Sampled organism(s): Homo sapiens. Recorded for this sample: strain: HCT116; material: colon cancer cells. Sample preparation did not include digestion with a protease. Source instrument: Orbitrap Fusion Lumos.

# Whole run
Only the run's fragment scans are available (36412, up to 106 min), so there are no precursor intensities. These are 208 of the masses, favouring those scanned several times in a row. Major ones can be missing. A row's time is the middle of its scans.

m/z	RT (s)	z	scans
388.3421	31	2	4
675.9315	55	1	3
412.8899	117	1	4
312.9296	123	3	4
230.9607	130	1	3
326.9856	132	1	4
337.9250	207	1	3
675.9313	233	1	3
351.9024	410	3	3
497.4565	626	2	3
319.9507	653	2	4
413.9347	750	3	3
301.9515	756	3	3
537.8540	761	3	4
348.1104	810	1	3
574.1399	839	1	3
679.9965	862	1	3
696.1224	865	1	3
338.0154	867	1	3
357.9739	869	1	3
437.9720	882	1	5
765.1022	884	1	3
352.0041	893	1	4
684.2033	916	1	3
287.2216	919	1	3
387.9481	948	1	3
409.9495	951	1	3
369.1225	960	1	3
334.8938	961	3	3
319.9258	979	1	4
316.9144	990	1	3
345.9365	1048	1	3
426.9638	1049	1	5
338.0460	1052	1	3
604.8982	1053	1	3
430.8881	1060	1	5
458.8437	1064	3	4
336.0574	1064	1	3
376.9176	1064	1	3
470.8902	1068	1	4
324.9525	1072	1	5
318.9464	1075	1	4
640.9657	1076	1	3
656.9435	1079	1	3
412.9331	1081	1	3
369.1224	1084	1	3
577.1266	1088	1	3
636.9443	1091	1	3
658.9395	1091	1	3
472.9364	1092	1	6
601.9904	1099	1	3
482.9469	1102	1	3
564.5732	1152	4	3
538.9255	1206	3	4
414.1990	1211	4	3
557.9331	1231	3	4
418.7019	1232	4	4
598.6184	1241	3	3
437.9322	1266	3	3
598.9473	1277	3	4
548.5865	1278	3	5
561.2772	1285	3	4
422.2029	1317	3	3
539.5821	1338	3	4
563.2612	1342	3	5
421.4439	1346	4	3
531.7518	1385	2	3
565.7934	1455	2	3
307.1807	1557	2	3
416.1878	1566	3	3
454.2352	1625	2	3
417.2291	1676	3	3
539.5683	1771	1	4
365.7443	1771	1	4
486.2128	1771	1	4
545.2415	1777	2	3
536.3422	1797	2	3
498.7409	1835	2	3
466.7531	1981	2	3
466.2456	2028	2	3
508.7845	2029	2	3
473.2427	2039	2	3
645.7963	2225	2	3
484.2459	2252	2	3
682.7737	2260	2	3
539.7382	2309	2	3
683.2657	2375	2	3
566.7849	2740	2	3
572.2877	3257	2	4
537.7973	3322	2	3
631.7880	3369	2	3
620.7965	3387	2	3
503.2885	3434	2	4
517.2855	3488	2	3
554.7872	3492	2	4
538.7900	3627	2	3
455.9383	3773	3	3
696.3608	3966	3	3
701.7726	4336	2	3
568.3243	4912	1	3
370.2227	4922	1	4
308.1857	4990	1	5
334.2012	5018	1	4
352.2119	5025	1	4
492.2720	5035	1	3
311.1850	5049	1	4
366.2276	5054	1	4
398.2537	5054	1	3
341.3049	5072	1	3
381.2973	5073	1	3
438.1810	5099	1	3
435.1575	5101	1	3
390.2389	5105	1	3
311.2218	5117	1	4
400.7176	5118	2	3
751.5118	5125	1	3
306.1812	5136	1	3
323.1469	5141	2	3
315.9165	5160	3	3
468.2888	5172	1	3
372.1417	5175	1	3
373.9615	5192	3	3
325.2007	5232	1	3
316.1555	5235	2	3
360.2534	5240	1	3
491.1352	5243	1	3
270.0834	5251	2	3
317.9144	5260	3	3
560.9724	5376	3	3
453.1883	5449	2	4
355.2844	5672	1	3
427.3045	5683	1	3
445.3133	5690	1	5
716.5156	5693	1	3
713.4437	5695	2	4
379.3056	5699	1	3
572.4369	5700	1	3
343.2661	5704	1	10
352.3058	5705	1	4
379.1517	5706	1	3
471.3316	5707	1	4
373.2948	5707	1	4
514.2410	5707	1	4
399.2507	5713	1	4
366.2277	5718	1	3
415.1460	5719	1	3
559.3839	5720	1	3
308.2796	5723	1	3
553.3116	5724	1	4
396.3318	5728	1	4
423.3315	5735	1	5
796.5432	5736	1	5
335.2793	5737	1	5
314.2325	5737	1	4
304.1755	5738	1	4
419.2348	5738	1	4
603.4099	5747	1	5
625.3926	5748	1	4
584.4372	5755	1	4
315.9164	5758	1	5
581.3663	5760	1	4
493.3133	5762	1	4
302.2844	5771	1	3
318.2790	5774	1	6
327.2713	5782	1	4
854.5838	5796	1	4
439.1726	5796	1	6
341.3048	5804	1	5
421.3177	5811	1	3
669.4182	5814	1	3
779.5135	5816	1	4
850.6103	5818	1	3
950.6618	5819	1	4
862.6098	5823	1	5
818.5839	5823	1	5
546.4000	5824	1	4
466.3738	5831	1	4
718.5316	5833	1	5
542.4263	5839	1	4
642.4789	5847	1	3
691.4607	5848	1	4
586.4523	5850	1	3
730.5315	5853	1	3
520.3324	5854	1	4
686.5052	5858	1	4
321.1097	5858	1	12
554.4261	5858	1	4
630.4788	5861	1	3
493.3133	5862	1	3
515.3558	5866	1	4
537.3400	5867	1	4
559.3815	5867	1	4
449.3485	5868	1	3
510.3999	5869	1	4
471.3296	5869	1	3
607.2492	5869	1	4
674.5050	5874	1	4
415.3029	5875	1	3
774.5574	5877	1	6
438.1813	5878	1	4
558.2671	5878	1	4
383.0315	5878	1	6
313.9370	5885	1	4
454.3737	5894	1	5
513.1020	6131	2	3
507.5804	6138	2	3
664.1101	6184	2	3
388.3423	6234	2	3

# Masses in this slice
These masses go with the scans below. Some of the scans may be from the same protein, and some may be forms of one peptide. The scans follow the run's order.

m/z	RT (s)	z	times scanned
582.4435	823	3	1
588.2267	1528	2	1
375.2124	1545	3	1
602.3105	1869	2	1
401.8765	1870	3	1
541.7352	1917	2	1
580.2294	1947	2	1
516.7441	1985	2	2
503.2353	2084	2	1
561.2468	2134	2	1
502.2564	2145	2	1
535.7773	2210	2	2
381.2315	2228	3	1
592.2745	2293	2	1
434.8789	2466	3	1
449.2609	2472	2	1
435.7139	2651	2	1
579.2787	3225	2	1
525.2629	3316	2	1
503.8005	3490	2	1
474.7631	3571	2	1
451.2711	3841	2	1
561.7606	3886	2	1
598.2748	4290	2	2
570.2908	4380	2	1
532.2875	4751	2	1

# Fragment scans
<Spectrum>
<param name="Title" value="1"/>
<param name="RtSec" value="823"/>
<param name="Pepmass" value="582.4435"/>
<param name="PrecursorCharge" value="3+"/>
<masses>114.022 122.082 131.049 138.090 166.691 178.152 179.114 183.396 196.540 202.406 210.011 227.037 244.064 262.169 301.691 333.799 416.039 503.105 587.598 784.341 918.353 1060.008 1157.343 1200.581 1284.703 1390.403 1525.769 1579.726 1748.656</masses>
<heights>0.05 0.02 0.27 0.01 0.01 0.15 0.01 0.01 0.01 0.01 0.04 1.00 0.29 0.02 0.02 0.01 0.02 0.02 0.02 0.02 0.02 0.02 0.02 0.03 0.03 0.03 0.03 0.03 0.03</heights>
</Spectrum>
Annotation: none made
Rank 1: no confident match

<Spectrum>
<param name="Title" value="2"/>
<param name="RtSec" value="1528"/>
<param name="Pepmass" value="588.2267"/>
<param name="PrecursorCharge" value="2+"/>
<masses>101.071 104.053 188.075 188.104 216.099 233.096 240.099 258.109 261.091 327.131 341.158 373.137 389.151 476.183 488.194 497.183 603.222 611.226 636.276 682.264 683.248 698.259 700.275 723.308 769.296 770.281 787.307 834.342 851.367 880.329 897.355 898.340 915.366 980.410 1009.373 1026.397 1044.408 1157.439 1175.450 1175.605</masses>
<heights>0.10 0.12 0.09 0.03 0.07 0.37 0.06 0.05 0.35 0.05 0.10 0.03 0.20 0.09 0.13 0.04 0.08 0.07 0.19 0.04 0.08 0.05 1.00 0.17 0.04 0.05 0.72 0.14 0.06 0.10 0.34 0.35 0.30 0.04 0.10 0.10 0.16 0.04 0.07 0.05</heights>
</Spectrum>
Annotation:
y3	341.158
y4	488.194
y5	603.222
y6	700.275
y7	787.307
y8	915.366
y9	1044.408
b2	261.091
b3	389.151
b4	476.183
y6-CH4SO	636.276
y6-H2O	682.264
y6-NH3	683.248
y7-CH4SO	723.308
y7-H2O	769.296
y7-NH3	770.281
y8-CH4SO	851.367
y8-H2O	897.355
y8-NH3	898.340
y9-CH4SO	980.410
y9-H2O	1026.397
a2	233.096
precursor	1175.450
QS-CO internal	188.104
QS internal	216.099
EQ-H2O internal	240.099
EQ internal	258.109
PDM(ox)H internal	497.183
PDM(ox)HN internal	611.226
Imm-Q	101.071
Imm-M	104.053
Rank 1: MEQSPDM(ox)HNA
Confidence in the match: 99%
Protein: Transcription factor SOX-11 (SOX11, P35716) (or a close relative)

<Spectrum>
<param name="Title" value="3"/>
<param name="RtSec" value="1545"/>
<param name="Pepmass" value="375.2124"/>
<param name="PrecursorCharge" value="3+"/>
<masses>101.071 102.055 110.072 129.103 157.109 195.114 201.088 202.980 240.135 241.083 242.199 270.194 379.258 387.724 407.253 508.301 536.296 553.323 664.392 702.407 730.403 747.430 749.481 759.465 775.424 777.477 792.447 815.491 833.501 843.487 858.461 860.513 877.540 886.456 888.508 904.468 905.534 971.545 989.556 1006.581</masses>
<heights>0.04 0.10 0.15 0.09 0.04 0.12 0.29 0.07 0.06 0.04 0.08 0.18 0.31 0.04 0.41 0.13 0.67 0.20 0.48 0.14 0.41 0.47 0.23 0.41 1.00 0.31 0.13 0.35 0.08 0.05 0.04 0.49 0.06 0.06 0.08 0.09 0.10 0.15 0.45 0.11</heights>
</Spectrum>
Annotation:
b2	270.194
b3	407.253
b4	536.296
b5	664.392
b6	777.477
b7	905.534
y2-H2O	201.088
b6-H2O	759.465
b7-NH3	888.508
a2	242.199
a3	379.258
a4	508.301
a6	749.481
a7	877.540
Imm-Q	101.071
Imm-E	102.055
Imm-H	110.072
Rank 1: RLHEKIQEA
Confidence in the match: 99%
Protein: Surfeit locus protein 6 (SURF6, O75683)

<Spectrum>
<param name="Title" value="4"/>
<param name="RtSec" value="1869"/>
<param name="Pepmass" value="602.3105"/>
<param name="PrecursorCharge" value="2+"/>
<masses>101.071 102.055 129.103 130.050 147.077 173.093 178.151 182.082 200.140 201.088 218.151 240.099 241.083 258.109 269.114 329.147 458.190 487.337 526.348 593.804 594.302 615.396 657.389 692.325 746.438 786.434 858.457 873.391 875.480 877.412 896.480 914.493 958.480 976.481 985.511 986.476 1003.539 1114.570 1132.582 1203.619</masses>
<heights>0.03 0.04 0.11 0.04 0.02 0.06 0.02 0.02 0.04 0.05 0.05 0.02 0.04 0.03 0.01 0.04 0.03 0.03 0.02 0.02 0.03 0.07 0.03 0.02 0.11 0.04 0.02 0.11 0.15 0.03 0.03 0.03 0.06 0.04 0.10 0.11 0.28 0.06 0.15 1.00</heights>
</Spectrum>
Annotation:
y2	218.151
y4	487.337
y5	615.396
y6	746.438
y7	875.480
y8	1003.539
y9	1132.582
b2	201.088
b3	329.147
b4	458.190
b7	873.391
b8	986.476
b9	1114.570
y2-H2O	200.140
y7-NH3	858.457
a2	173.093
a8	958.480
precursor-NH3²⁺	593.804
precursor	1203.619
EQ-H2O internal	240.099
EQ internal	258.109
QRIK internal	526.348
Imm-Q	101.071
Imm-E	102.055
Rank 1: AEQEMQRIKA
Confidence in the match: 99%
Protein: Merlin (NF2, P35240)

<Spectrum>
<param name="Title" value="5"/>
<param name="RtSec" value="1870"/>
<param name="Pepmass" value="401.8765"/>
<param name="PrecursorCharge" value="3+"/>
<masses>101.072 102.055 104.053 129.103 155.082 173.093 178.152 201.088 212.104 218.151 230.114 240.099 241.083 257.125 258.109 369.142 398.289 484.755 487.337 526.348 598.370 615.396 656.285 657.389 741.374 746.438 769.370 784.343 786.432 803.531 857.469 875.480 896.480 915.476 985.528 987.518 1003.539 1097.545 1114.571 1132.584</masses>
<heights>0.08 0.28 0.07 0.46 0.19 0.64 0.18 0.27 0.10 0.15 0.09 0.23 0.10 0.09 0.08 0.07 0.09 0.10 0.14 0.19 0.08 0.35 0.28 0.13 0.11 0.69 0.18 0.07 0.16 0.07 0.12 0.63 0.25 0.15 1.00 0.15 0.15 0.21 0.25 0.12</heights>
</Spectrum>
Same neutral mass as scan 4, at another charge and at about the same time. Shared peaks include that scan's b9, y2, y4, y5, y6, y7, y8 and y9.
Annotation:
y2	218.151
y4	487.337
y5	615.396
y6	746.438
y7	875.480
y8	1003.539
y9	1132.584
b2	201.088
b9	1114.571
y5-NH3	598.370
y7-H2O	857.469
y8-H2O	985.528
b9-NH3	1097.545
a2	173.093
EQ-CO internal	230.114
EQ-H2O internal	240.099
EQ internal	258.109
RIK internal	398.289
QRIK internal	526.348
Imm-Q	101.072
Imm-E	102.055
Imm-M	104.053
Rank 1: AEQEMQRIKA
Confidence in the match: 99%
Protein: Merlin (NF2, P35240)

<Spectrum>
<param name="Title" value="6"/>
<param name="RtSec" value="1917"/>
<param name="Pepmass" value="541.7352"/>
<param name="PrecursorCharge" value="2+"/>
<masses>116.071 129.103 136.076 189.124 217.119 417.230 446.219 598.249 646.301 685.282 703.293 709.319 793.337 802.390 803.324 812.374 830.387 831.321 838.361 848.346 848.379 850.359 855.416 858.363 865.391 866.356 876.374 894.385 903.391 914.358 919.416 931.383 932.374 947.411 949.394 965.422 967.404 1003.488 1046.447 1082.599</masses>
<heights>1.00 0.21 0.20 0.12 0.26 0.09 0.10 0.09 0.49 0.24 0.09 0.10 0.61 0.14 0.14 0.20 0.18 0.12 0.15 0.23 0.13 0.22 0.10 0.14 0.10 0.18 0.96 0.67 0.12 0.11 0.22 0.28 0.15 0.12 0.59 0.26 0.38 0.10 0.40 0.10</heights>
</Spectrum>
Annotation:
y1	116.071
y2	217.119
b6	703.293
b7	866.356
b8	967.404
b5-H2O	598.249
b6-H2O	685.282
b7-H2O	848.346
b8-H2O	949.394
a7	838.361
Imm-Y	136.076
Rank 1: EEDKNSYTP
Confidence in the match: 90%
Protein: Protein unc-13 homolog A (UNC13A, Q9UPW8) (or a close relative)

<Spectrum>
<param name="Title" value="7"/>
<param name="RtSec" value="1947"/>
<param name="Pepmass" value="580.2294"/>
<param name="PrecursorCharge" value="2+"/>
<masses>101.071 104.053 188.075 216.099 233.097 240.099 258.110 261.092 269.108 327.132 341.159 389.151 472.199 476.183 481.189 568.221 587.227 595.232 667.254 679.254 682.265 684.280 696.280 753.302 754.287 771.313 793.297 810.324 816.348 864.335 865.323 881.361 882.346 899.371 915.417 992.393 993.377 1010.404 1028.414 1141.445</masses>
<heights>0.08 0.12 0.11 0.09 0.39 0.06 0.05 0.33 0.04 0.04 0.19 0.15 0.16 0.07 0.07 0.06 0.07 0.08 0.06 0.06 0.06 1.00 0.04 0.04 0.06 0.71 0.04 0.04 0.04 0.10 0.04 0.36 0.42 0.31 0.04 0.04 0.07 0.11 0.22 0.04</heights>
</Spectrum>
Against scan 2, the neutral mass is about 15.99 Da lighter. Recurring here: scan 2's b2, b3, b4 and y3. Shifted by that mass: scan 2's y4 to 472.199, y5 to 587.227, y6 to 684.280, y7 to 771.313, y8 to 899.371.
Annotation:
y3	341.159
y4	472.199
y5	587.227
y6	684.280
y7	771.313
y8	899.371
y9	1028.414
b2	261.092
b3	389.151
b4	476.183
y6-NH3	667.254
y7-H2O	753.302
y7-NH3	754.287
y8-H2O	881.361
y8-NH3	882.346
y9-H2O	1010.404
a2	233.097
QS internal	216.099
EQ-H2O internal	240.099
EQ internal	258.110
MH internal	269.108
PDMH internal	481.189
PDMHN internal	595.232
Imm-Q	101.071
Imm-M	104.053
Rank 1: MEQSPDMHNA
Confidence in the match: 99%
Protein: Transcription factor SOX-11 (SOX11, P35716) (or a close relative)

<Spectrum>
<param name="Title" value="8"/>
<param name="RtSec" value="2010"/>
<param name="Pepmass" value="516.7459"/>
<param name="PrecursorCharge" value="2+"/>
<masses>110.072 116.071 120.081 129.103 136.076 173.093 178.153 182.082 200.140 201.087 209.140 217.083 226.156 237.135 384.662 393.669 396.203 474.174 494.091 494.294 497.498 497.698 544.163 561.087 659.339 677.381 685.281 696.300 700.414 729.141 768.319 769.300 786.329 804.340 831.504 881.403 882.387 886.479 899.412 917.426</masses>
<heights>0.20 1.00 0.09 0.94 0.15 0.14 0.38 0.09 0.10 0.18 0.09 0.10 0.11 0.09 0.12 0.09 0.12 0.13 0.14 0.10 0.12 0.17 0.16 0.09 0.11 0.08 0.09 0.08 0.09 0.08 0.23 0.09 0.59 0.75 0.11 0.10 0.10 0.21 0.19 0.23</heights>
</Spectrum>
Annotation:
y1	116.071
b7	804.340
b8	917.426
b6-H2O	685.281
b7-H2O	786.329
b7-H2O²⁺	393.669
b8-H2O	899.412
Rank 1: EESKDNTIP
Confidence in the match: 90%
Protein: Centrosomal protein 20 (CEP20, Q96NB1)

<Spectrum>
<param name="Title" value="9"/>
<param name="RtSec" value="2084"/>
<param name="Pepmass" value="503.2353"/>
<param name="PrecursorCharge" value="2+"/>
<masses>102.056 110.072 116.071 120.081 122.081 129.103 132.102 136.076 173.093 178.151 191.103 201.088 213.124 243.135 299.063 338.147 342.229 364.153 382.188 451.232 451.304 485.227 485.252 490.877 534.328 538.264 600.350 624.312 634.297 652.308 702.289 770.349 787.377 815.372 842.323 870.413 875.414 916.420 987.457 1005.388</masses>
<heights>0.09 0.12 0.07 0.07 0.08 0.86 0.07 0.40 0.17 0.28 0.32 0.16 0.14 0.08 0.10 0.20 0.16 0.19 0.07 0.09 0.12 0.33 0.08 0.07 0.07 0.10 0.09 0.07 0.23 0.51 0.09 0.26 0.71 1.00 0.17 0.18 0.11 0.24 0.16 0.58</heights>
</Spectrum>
Annotation:
y2	191.103
b2	201.088
b3	338.147
b4	451.232
b5	538.264
b6	652.308
b7	815.372
b8	916.420
y7-H2O	787.377
b6-H2O	634.297
a2	173.093
a6	624.312
Imm-E	102.056
Imm-H	110.072
Imm-Y	136.076
Rank 1: AEHISNYTA
Confidence in the match: 99%
Protein: Semaphorin-4B (SEMA4B, Q9NPR2)

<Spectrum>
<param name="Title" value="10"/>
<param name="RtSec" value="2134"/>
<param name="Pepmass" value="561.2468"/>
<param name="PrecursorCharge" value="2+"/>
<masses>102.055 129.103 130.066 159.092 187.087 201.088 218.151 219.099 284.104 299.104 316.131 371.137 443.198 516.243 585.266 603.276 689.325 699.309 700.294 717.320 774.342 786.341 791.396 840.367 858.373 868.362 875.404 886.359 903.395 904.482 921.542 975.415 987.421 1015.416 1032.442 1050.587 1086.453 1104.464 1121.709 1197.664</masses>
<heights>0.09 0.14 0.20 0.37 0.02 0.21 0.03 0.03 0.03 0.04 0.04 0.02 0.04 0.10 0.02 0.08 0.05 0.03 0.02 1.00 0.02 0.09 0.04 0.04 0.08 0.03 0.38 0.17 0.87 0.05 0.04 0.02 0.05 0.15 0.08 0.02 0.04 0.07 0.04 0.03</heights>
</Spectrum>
Annotation:
y2	219.099
b4	516.243
b5	603.276
b6	717.320
b7	903.395
b8	1032.442
y2-H2O	201.088
b5-H2O	585.266
b6-H2O	699.309
b6-NH3	700.294
b7-H2O²⁺	443.198
b8-NH3	1015.416
a6	689.325
a7	875.404
WE internal	316.131
Imm-E	102.055
Imm-W	159.092
Rank 1: RETESNWEA
Confidence in the match: 99%
Protein: Serine/threonine-protein kinase MRCK gamma (CDC42BPG, Q6DT37)

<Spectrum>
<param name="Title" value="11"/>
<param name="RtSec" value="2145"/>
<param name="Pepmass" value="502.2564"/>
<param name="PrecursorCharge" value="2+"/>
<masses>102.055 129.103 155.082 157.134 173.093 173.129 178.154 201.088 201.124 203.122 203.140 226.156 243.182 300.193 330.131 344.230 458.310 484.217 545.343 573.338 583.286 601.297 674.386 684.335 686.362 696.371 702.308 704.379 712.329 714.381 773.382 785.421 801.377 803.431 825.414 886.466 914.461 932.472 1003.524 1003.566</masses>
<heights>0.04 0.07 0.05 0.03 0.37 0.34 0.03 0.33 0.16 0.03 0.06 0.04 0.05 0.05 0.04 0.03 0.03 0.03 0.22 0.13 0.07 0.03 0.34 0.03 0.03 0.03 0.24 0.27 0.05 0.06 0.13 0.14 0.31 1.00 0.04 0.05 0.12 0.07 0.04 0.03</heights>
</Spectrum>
Annotation:
y2	203.140
y4	458.310
y5	545.343
y6	674.386
y7	803.431
y8	932.472
b2	201.088
b3	330.131
b6	702.308
b7	801.377
b8	914.461
y7-H2O	785.421
a2	173.093
a7	773.382
a8	886.466
Imm-E	102.055
Rank 1: AEEESRVLA
Confidence in the match: 99%
Protein: RNA 5'-monophosphate methyltransferase (BCDIN3D, Q7Z5W3)

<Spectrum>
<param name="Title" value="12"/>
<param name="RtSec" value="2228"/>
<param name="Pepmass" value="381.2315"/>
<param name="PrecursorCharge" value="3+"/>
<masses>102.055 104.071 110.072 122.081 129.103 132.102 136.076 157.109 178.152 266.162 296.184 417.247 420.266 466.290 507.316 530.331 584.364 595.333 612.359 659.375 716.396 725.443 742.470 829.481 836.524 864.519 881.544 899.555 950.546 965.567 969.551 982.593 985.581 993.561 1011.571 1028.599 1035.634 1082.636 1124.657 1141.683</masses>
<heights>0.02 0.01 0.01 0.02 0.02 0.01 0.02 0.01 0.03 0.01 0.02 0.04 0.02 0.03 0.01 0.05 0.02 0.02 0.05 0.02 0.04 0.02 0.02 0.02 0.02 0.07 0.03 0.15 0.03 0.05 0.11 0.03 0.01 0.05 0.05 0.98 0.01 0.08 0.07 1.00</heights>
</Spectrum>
Annotation:
y1	132.102
y3	417.247
y4	530.331
y5	659.375
y6	716.396
y7	829.481
y8	985.581
b2²⁺	157.109
b5	612.359
b6	725.443
b7	881.544
b2-NH3	296.184
b4-NH3	466.290
b5-NH3	595.333
b7-NH3	864.519
b8-NH3	993.561
a5	584.364
precursor	1141.683
Imm-E	102.055
Rank 1: RRLGELREL
Confidence in the match: 90%
Protein: Protein Hook homolog 2 (HOOK2, Q96ED9)

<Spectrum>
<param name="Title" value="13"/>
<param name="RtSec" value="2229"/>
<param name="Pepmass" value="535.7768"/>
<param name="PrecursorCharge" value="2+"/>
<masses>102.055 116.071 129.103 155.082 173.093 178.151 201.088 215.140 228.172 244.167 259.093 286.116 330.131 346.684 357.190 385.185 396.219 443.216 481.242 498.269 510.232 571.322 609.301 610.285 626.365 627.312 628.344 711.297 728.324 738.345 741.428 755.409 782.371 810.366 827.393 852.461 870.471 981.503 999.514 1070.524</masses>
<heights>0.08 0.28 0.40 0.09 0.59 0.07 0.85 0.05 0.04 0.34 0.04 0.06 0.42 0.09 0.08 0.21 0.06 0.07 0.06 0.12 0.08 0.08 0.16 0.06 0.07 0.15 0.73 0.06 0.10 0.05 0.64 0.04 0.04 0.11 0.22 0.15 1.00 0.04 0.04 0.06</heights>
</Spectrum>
Annotation:
y1	116.071
y2	244.167
y5	571.322
y6	628.344
y7	741.428
y8	870.471
y9	999.514
b2	201.088
b3	330.131
b4	443.216
b7	728.324
b8	827.393
y8-H2O	852.461
y9-H2O	981.503
b7-NH3	711.297
b8-NH3	810.366
a2	173.093
VK internal	228.172
EE internal	259.093
GNN internal	286.116
GNNV internal	385.185
Imm-E	102.055
Rank 1: AEELGNNVKP
Confidence in the match: 99%
Protein: 2-hydroxyacyl-CoA lyase 1 (HACL1, Q9UJ83)

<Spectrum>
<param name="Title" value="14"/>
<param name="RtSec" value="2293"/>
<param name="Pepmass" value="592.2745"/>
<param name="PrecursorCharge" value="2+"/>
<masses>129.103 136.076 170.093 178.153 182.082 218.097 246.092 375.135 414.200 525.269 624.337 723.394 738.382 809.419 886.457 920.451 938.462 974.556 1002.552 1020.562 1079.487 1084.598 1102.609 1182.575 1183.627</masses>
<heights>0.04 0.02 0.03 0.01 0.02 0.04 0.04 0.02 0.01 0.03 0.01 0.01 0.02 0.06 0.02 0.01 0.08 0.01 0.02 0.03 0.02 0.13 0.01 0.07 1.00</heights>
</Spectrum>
Annotation:
y1	182.082
y4	525.269
y5	624.337
y6	738.382
y7	809.419
y8	938.462
b2	246.092
b3	375.135
y8-H2O	920.451
a2	218.097
Imm-Y	136.076
Rank 1: NMEANVKSQY
Confidence in the match: 99%
Protein: Cyclin-T1 (CCNT1, O60563)

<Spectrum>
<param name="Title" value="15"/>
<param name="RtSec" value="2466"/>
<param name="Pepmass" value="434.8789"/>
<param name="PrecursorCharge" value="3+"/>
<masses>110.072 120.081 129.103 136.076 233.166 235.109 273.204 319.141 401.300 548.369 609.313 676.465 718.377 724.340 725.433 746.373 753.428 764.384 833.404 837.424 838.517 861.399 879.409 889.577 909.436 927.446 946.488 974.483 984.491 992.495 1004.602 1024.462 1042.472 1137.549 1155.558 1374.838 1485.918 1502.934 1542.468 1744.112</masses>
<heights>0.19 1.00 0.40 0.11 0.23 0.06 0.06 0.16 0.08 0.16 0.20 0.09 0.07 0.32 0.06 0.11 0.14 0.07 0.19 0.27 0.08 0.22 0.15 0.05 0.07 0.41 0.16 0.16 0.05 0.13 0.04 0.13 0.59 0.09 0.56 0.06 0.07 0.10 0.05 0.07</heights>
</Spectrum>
Annotation:
y2	319.141
y7	927.446
y8	1042.472
y9	1155.558
b8	984.491
y7-H2O	909.436
y8-H2O	1024.462
y9-H2O	1137.549
a2	233.166
Imm-H	110.072
Imm-F	120.081
Imm-Y	136.076
Rank 1: FLDSRHLDHY
Confidence in the match: 90%
Protein: Auxilin (DNAJC6, O75061)

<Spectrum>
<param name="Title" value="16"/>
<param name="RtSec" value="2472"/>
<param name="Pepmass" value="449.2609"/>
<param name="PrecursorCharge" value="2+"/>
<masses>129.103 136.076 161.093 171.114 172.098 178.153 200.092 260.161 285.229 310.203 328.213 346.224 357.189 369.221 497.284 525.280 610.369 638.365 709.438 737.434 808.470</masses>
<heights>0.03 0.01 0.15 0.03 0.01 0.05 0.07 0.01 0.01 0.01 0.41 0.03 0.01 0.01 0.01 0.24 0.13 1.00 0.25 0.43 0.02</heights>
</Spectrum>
Annotation:
y2	161.093
y3	260.161
b3	357.189
b5	525.280
b6	638.365
b7	737.434
b7²⁺	369.221
b8	808.470
a5	497.284
a6	610.369
a7	709.438
VA internal	171.114
Rank 1: REAPALVAA
Confidence in the match: 99%
Protein: Protein DENND6A (DENND6A, Q8IWF6)

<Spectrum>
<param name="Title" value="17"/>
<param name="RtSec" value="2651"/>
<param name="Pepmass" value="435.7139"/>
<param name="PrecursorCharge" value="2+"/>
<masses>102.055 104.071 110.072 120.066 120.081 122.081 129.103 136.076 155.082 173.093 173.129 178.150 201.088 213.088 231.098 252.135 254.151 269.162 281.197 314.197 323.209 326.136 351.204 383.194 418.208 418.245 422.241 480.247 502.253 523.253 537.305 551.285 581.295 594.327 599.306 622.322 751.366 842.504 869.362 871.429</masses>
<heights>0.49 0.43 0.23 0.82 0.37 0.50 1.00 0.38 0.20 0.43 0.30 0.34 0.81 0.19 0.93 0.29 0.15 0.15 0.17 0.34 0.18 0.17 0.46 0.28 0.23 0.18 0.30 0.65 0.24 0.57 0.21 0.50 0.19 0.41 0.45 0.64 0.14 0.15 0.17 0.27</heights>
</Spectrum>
Annotation:
y1	120.066
y5	502.253
y6	599.306
b2	201.088
b6	523.253
b7	622.322
b8	751.366
y1-H2O	102.055
y2-H2O	231.098
y6-H2O	581.295
a2	173.093
a7	594.327
PPG internal	252.135
PGV internal	254.151
PPGV internal	351.204
PGVE internal	383.194
PPGVE internal	480.247
Rank 1: AEAPPGVET
Confidence in the match: 99%
Protein: IST1 homolog (IST1, P53990)

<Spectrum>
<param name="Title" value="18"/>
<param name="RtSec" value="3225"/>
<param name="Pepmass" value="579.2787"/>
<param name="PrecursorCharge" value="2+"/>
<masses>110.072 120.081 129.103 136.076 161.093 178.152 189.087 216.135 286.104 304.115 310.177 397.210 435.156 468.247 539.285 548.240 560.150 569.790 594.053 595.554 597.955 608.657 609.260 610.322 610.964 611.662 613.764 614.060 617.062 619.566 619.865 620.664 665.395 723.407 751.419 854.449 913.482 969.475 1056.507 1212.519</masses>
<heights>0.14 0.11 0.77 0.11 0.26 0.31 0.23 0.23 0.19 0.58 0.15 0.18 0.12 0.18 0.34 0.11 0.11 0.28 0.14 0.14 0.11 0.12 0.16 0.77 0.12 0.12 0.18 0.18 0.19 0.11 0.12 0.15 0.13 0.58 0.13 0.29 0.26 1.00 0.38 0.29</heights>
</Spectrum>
Annotation:
y2	310.177
y3	397.210
y4	468.247
y5	539.285
y6	610.322
y7	723.407
y8	854.449
y9	969.475
y10	1056.507
b2	189.087
b3	304.115
b4	435.156
b5	548.240
b3-H2O	286.104
a2	161.093
SK internal	216.135
Imm-Y	136.076
Rank 1: TSDMLAAASKY
Confidence in the match: 99%
Protein: Endoplasmic reticulum metallopeptidase 1 (ERMP1, Q7Z2K6)

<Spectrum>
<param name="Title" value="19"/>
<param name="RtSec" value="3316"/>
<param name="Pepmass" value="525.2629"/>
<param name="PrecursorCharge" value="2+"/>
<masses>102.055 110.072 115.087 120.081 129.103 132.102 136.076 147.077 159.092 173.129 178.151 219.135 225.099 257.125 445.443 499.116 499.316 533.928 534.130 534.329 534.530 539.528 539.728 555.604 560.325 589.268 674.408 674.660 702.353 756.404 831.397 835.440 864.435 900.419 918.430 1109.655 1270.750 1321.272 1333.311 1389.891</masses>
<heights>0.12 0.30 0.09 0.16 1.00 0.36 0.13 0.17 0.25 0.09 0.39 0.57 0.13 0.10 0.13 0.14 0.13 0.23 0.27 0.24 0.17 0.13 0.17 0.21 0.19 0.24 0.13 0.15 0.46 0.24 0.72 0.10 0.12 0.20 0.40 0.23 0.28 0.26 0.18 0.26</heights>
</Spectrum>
Annotation:
y1	132.102
y2	219.135
b5	589.268
b6	702.353
b7	831.397
b8	918.430
b8-H2O	900.419
Imm-E	102.055
Rank 1: KMAEELESL
Confidence in the match: 85%
Protein: Serine/threonine-protein kinase MRCK gamma (CDC42BPG, Q6DT37)

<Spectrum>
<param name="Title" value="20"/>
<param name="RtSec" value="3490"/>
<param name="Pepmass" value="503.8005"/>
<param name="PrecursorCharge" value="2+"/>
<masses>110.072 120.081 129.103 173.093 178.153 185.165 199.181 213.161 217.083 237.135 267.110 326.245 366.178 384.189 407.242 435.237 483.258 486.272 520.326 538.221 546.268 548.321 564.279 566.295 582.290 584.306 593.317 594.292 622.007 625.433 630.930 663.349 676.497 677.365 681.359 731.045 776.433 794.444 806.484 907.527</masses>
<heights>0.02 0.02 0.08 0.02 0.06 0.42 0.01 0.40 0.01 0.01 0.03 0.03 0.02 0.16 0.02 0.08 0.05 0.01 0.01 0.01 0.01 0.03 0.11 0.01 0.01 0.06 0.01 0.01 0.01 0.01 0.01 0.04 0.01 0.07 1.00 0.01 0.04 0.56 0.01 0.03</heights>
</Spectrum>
Annotation:
y3	384.189
y4	483.258
y5	584.306
y6	681.359
y7	794.444
y8	907.527
b2	213.161
b3	326.245
y3-H2O	366.178
y5-H2O	566.295
y6-H2O	663.349
y7-H2O	776.433
a2	185.165
VH internal	237.135
HE internal	267.110
PTVH internal	435.237
PTVHE internal	564.279
Imm-H	110.072
Rank 1: VILPTVHEV
Confidence in the match: 99%
Protein: Protein DENND6A (DENND6A, Q8IWF6)

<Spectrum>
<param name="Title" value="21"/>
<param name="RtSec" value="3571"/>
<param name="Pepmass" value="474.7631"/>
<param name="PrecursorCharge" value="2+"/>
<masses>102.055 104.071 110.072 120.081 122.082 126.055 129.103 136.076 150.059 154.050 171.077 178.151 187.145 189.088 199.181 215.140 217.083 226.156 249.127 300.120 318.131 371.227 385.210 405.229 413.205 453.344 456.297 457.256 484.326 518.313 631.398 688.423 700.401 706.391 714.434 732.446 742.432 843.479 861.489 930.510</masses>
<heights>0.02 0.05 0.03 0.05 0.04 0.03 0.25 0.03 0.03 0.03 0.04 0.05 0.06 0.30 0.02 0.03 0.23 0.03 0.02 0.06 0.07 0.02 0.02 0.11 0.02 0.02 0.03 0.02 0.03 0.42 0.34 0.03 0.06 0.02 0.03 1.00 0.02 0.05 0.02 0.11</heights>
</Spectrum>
Annotation:
y1	150.059
y2	249.127
y3	405.229
y4	518.313
y5	631.398
y6	732.446
y7	861.489
b2	217.083
b3	318.131
b6	700.401
y6-H2O	714.434
y7-H2O	843.479
b3-H2O	300.120
b4-H2O	413.205
a2	189.088
TL-CO internal	187.145
TL internal	215.140
TLLR internal	484.326
Imm-E	102.055
Rank 1: SETLLRVM
Confidence in the match: 99%
Protein: RRP12-like protein (RRP12, Q5JTH9)

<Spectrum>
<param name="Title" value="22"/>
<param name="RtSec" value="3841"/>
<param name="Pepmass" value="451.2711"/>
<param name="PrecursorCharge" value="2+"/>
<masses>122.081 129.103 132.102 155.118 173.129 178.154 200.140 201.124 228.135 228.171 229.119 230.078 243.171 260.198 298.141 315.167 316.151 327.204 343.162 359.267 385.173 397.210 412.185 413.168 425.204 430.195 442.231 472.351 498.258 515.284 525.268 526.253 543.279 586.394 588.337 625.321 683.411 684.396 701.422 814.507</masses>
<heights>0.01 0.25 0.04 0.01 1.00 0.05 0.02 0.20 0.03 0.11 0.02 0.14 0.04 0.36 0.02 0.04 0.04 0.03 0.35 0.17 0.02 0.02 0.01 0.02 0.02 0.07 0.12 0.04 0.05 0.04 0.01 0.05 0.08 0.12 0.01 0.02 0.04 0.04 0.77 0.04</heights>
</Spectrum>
Annotation:
y1	132.102
y2	260.198
y3	359.267
y4	472.351
y5	586.394
y6	701.422
y7	814.507
b2	201.124
b3	316.151
b4	430.195
b5	543.279
y2-NH3	243.171
y6-H2O	683.411
y6-NH3	684.396
b3-H2O	298.141
b4-H2O	412.185
b4-NH3	413.168
b5-H2O	525.268
b5-NH3	526.253
b6-NH3	625.321
a2	173.129
a5	515.284
NI-CO internal	200.140
NI internal	228.135
VK internal	228.171
LD internal	229.119
DN internal	230.078
NIV internal	327.204
LDN internal	343.162
DNIV internal	442.231
Rank 1: SLDNIVKL
Confidence in the match: 99%
Protein: Ribosome biogenesis protein WDR12 (WDR12, Q9GZL7)

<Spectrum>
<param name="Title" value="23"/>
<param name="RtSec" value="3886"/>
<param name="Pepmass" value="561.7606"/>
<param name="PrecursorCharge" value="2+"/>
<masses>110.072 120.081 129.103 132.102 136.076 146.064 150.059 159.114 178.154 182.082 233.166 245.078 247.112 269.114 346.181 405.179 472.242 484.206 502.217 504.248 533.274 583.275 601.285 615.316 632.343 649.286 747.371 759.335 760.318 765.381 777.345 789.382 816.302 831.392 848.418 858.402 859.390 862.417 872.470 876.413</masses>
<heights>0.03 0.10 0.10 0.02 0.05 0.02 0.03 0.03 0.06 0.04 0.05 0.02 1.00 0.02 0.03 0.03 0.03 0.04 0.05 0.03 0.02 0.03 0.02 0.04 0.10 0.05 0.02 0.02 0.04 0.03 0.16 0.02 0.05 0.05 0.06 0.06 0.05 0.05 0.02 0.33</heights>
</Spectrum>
Annotation:
y1	150.059
y2	247.112
y3	346.181
y8²⁺	504.248
b2	245.078
b4	502.217
b5	649.286
b6	777.345
b7	876.413
b4-H2O	484.206
b6-H2O	759.335
b6-NH3	760.318
b7-H2O	858.402
b7-NH3	859.390
a7	848.418
EFQ internal	405.179
KEFQ internal	533.274
Imm-F	120.081
Rank 1: DEKEFQVPM
Confidence in the match: 99%
Protein: 3-hydroxy-3-methylglutaryl-coenzyme A reductase (HMGCR, P04035)

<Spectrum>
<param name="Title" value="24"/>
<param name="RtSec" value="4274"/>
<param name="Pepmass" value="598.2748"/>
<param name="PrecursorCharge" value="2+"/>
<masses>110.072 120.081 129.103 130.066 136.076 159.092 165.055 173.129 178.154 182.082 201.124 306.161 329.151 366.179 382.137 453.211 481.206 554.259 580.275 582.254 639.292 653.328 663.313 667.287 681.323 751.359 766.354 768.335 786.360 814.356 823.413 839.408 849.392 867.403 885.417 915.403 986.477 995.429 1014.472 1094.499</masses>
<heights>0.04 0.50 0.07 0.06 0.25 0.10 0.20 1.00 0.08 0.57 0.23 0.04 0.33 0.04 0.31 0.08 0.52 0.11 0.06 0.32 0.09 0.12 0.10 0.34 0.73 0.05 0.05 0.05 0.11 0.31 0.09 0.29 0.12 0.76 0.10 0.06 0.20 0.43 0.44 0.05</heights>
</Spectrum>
Annotation:
y1	182.082
y2	329.151
y5	751.359
y7	995.429
y8	1094.499
b2	201.124
b5	582.254
b6	681.323
b7	867.403
b8	1014.472
b6-H2O	663.313
b7-H2O	849.392
a2	173.129
a5	554.259
a6	653.328
a7	839.408
a8	986.477
EHV internal	366.179
DEH internal	382.137
VDEH internal	481.206
Imm-H	110.072
Imm-F	120.081
Imm-Y	136.076
Imm-W	159.092
Rank 1: TVDEHVWFY
Confidence in the match: 99%
Protein: Phospholipid-transporting ATPase ABCA7 (ABCA7, Q8IZY2)

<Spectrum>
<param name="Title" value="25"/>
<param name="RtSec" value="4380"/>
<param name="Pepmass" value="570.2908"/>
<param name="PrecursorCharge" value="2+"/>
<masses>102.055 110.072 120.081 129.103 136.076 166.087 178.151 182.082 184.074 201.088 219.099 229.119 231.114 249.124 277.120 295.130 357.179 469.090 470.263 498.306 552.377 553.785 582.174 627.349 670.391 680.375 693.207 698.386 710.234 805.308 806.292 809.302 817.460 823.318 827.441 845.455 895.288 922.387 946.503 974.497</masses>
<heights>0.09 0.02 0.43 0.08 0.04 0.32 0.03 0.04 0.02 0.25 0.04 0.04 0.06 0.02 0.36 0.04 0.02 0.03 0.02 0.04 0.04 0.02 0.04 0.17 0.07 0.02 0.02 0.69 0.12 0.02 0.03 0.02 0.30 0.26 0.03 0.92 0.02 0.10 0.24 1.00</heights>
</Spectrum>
Annotation:
y1	166.087
y2	295.130
b4	498.306
b5	627.349
b6	698.386
b7	845.455
b8	974.497
y2-H2O	277.120
b6-H2O	680.375
b7-H2O	827.441
a6	670.391
a7	817.460
a8	946.503
EA internal	201.088
Imm-E	102.055
Imm-F	120.081
Rank 1: VRLEEAFEF
Confidence in the match: 99%
Protein: Dual specificity protein phosphatase 4 (DUSP4, Q13115)

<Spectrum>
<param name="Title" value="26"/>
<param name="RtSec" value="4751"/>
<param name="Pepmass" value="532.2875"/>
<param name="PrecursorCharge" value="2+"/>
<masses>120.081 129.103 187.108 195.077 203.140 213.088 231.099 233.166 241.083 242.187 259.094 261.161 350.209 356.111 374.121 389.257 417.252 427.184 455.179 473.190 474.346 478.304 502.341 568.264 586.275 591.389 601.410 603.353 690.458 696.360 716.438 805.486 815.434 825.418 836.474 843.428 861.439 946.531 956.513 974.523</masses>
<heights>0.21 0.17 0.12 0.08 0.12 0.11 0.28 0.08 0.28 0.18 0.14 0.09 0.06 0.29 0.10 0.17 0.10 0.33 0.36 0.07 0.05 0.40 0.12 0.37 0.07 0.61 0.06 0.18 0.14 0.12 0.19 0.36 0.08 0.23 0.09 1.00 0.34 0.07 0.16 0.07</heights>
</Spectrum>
Annotation:
y2	203.140
y3	350.209
y4	478.304
y5	591.389
y6	690.458
y7	805.486
b2	259.094
b3	374.121
b4	473.190
b5	586.275
b7	861.439
b8	974.523
b2-H2O	241.083
b3-H2O	356.111
b4-H2O	455.179
b5-H2O	568.264
b6-H2O	696.360
b7-H2O	843.428
b8-H2O	956.513
a2	231.099
a8	946.531
FL-CO internal	233.166
LK internal	242.187
FL internal	261.161
LKF internal	389.257
LKFL internal	502.341
Imm-F	120.081
Rank 1: EEDVLKFLA
Confidence in the match: 99%
Protein: Small ribosomal subunit protein uS2B (RPSA2, A0A8I5KQE6) (or a close relative)

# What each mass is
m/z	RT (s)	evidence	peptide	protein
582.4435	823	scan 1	not assigned	-
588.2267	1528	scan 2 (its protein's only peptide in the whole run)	MEQSPDM(ox)HNA	SOX11 (or a close relative) (rests on one peptide)
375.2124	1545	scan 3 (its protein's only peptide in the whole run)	RLHEKIQEA	SURF6 (rests on one peptide)
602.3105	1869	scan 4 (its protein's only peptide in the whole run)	AEQEMQRIKA	NF2 (rests on one peptide)
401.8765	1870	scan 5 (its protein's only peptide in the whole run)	AEQEMQRIKA	NF2 (rests on one peptide)
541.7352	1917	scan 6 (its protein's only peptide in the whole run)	EEDKNSYTP	UNC13A (or a close relative) (rests on one peptide)
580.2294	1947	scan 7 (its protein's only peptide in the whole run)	MEQSPDMHNA	SOX11 (or a close relative) (rests on one peptide)
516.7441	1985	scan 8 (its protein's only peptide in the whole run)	EESKDNTIP	CEP20 (rests on one peptide)
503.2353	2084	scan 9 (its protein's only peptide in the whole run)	AEHISNYTA	SEMA4B (rests on one peptide)
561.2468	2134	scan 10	RETESNWEA	CDC42BPG
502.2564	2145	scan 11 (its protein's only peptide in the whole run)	AEEESRVLA	BCDIN3D (rests on one peptide)
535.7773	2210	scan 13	AEELGNNVKP	HACL1
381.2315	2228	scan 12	RRLGELREL	HOOK2
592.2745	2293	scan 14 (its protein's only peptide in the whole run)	NMEANVKSQY	CCNT1 (rests on one peptide)
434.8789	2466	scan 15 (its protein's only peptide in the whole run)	FLDSRHLDHY	DNAJC6 (rests on one peptide)
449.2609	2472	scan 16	REAPALVAA	DENND6A
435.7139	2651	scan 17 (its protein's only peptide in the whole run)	AEAPPGVET	IST1 (rests on one peptide)
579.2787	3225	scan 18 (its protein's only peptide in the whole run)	TSDMLAAASKY	ERMP1 (rests on one peptide)
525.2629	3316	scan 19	KMAEELESL	CDC42BPG
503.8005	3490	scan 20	VILPTVHEV	DENND6A
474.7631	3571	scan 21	SETLLRVM	RRP12
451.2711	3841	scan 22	SLDNIVKL	WDR12
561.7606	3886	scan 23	DEKEFQVPM	HMGCR
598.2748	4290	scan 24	TVDEHVWFY	ABCA7
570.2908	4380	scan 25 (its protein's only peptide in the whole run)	VRLEEAFEF	DUSP4 (rests on one peptide)
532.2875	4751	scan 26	EEDVLKFLA	RPSA2 (or a close relative)

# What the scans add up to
- Scans 10 and 19: 2 peptides of Serine/threonine-protein kinase MRCK gamma (CDC42BPG, Q6DT37). These scans cover residues 671-679 and 704-712 of its 1551 residues.
- Scans 16 and 20: 2 peptides of Protein DENND6A (DENND6A, Q8IWF6). These scans cover residues 27-35 and 261-269 of its 608 residues.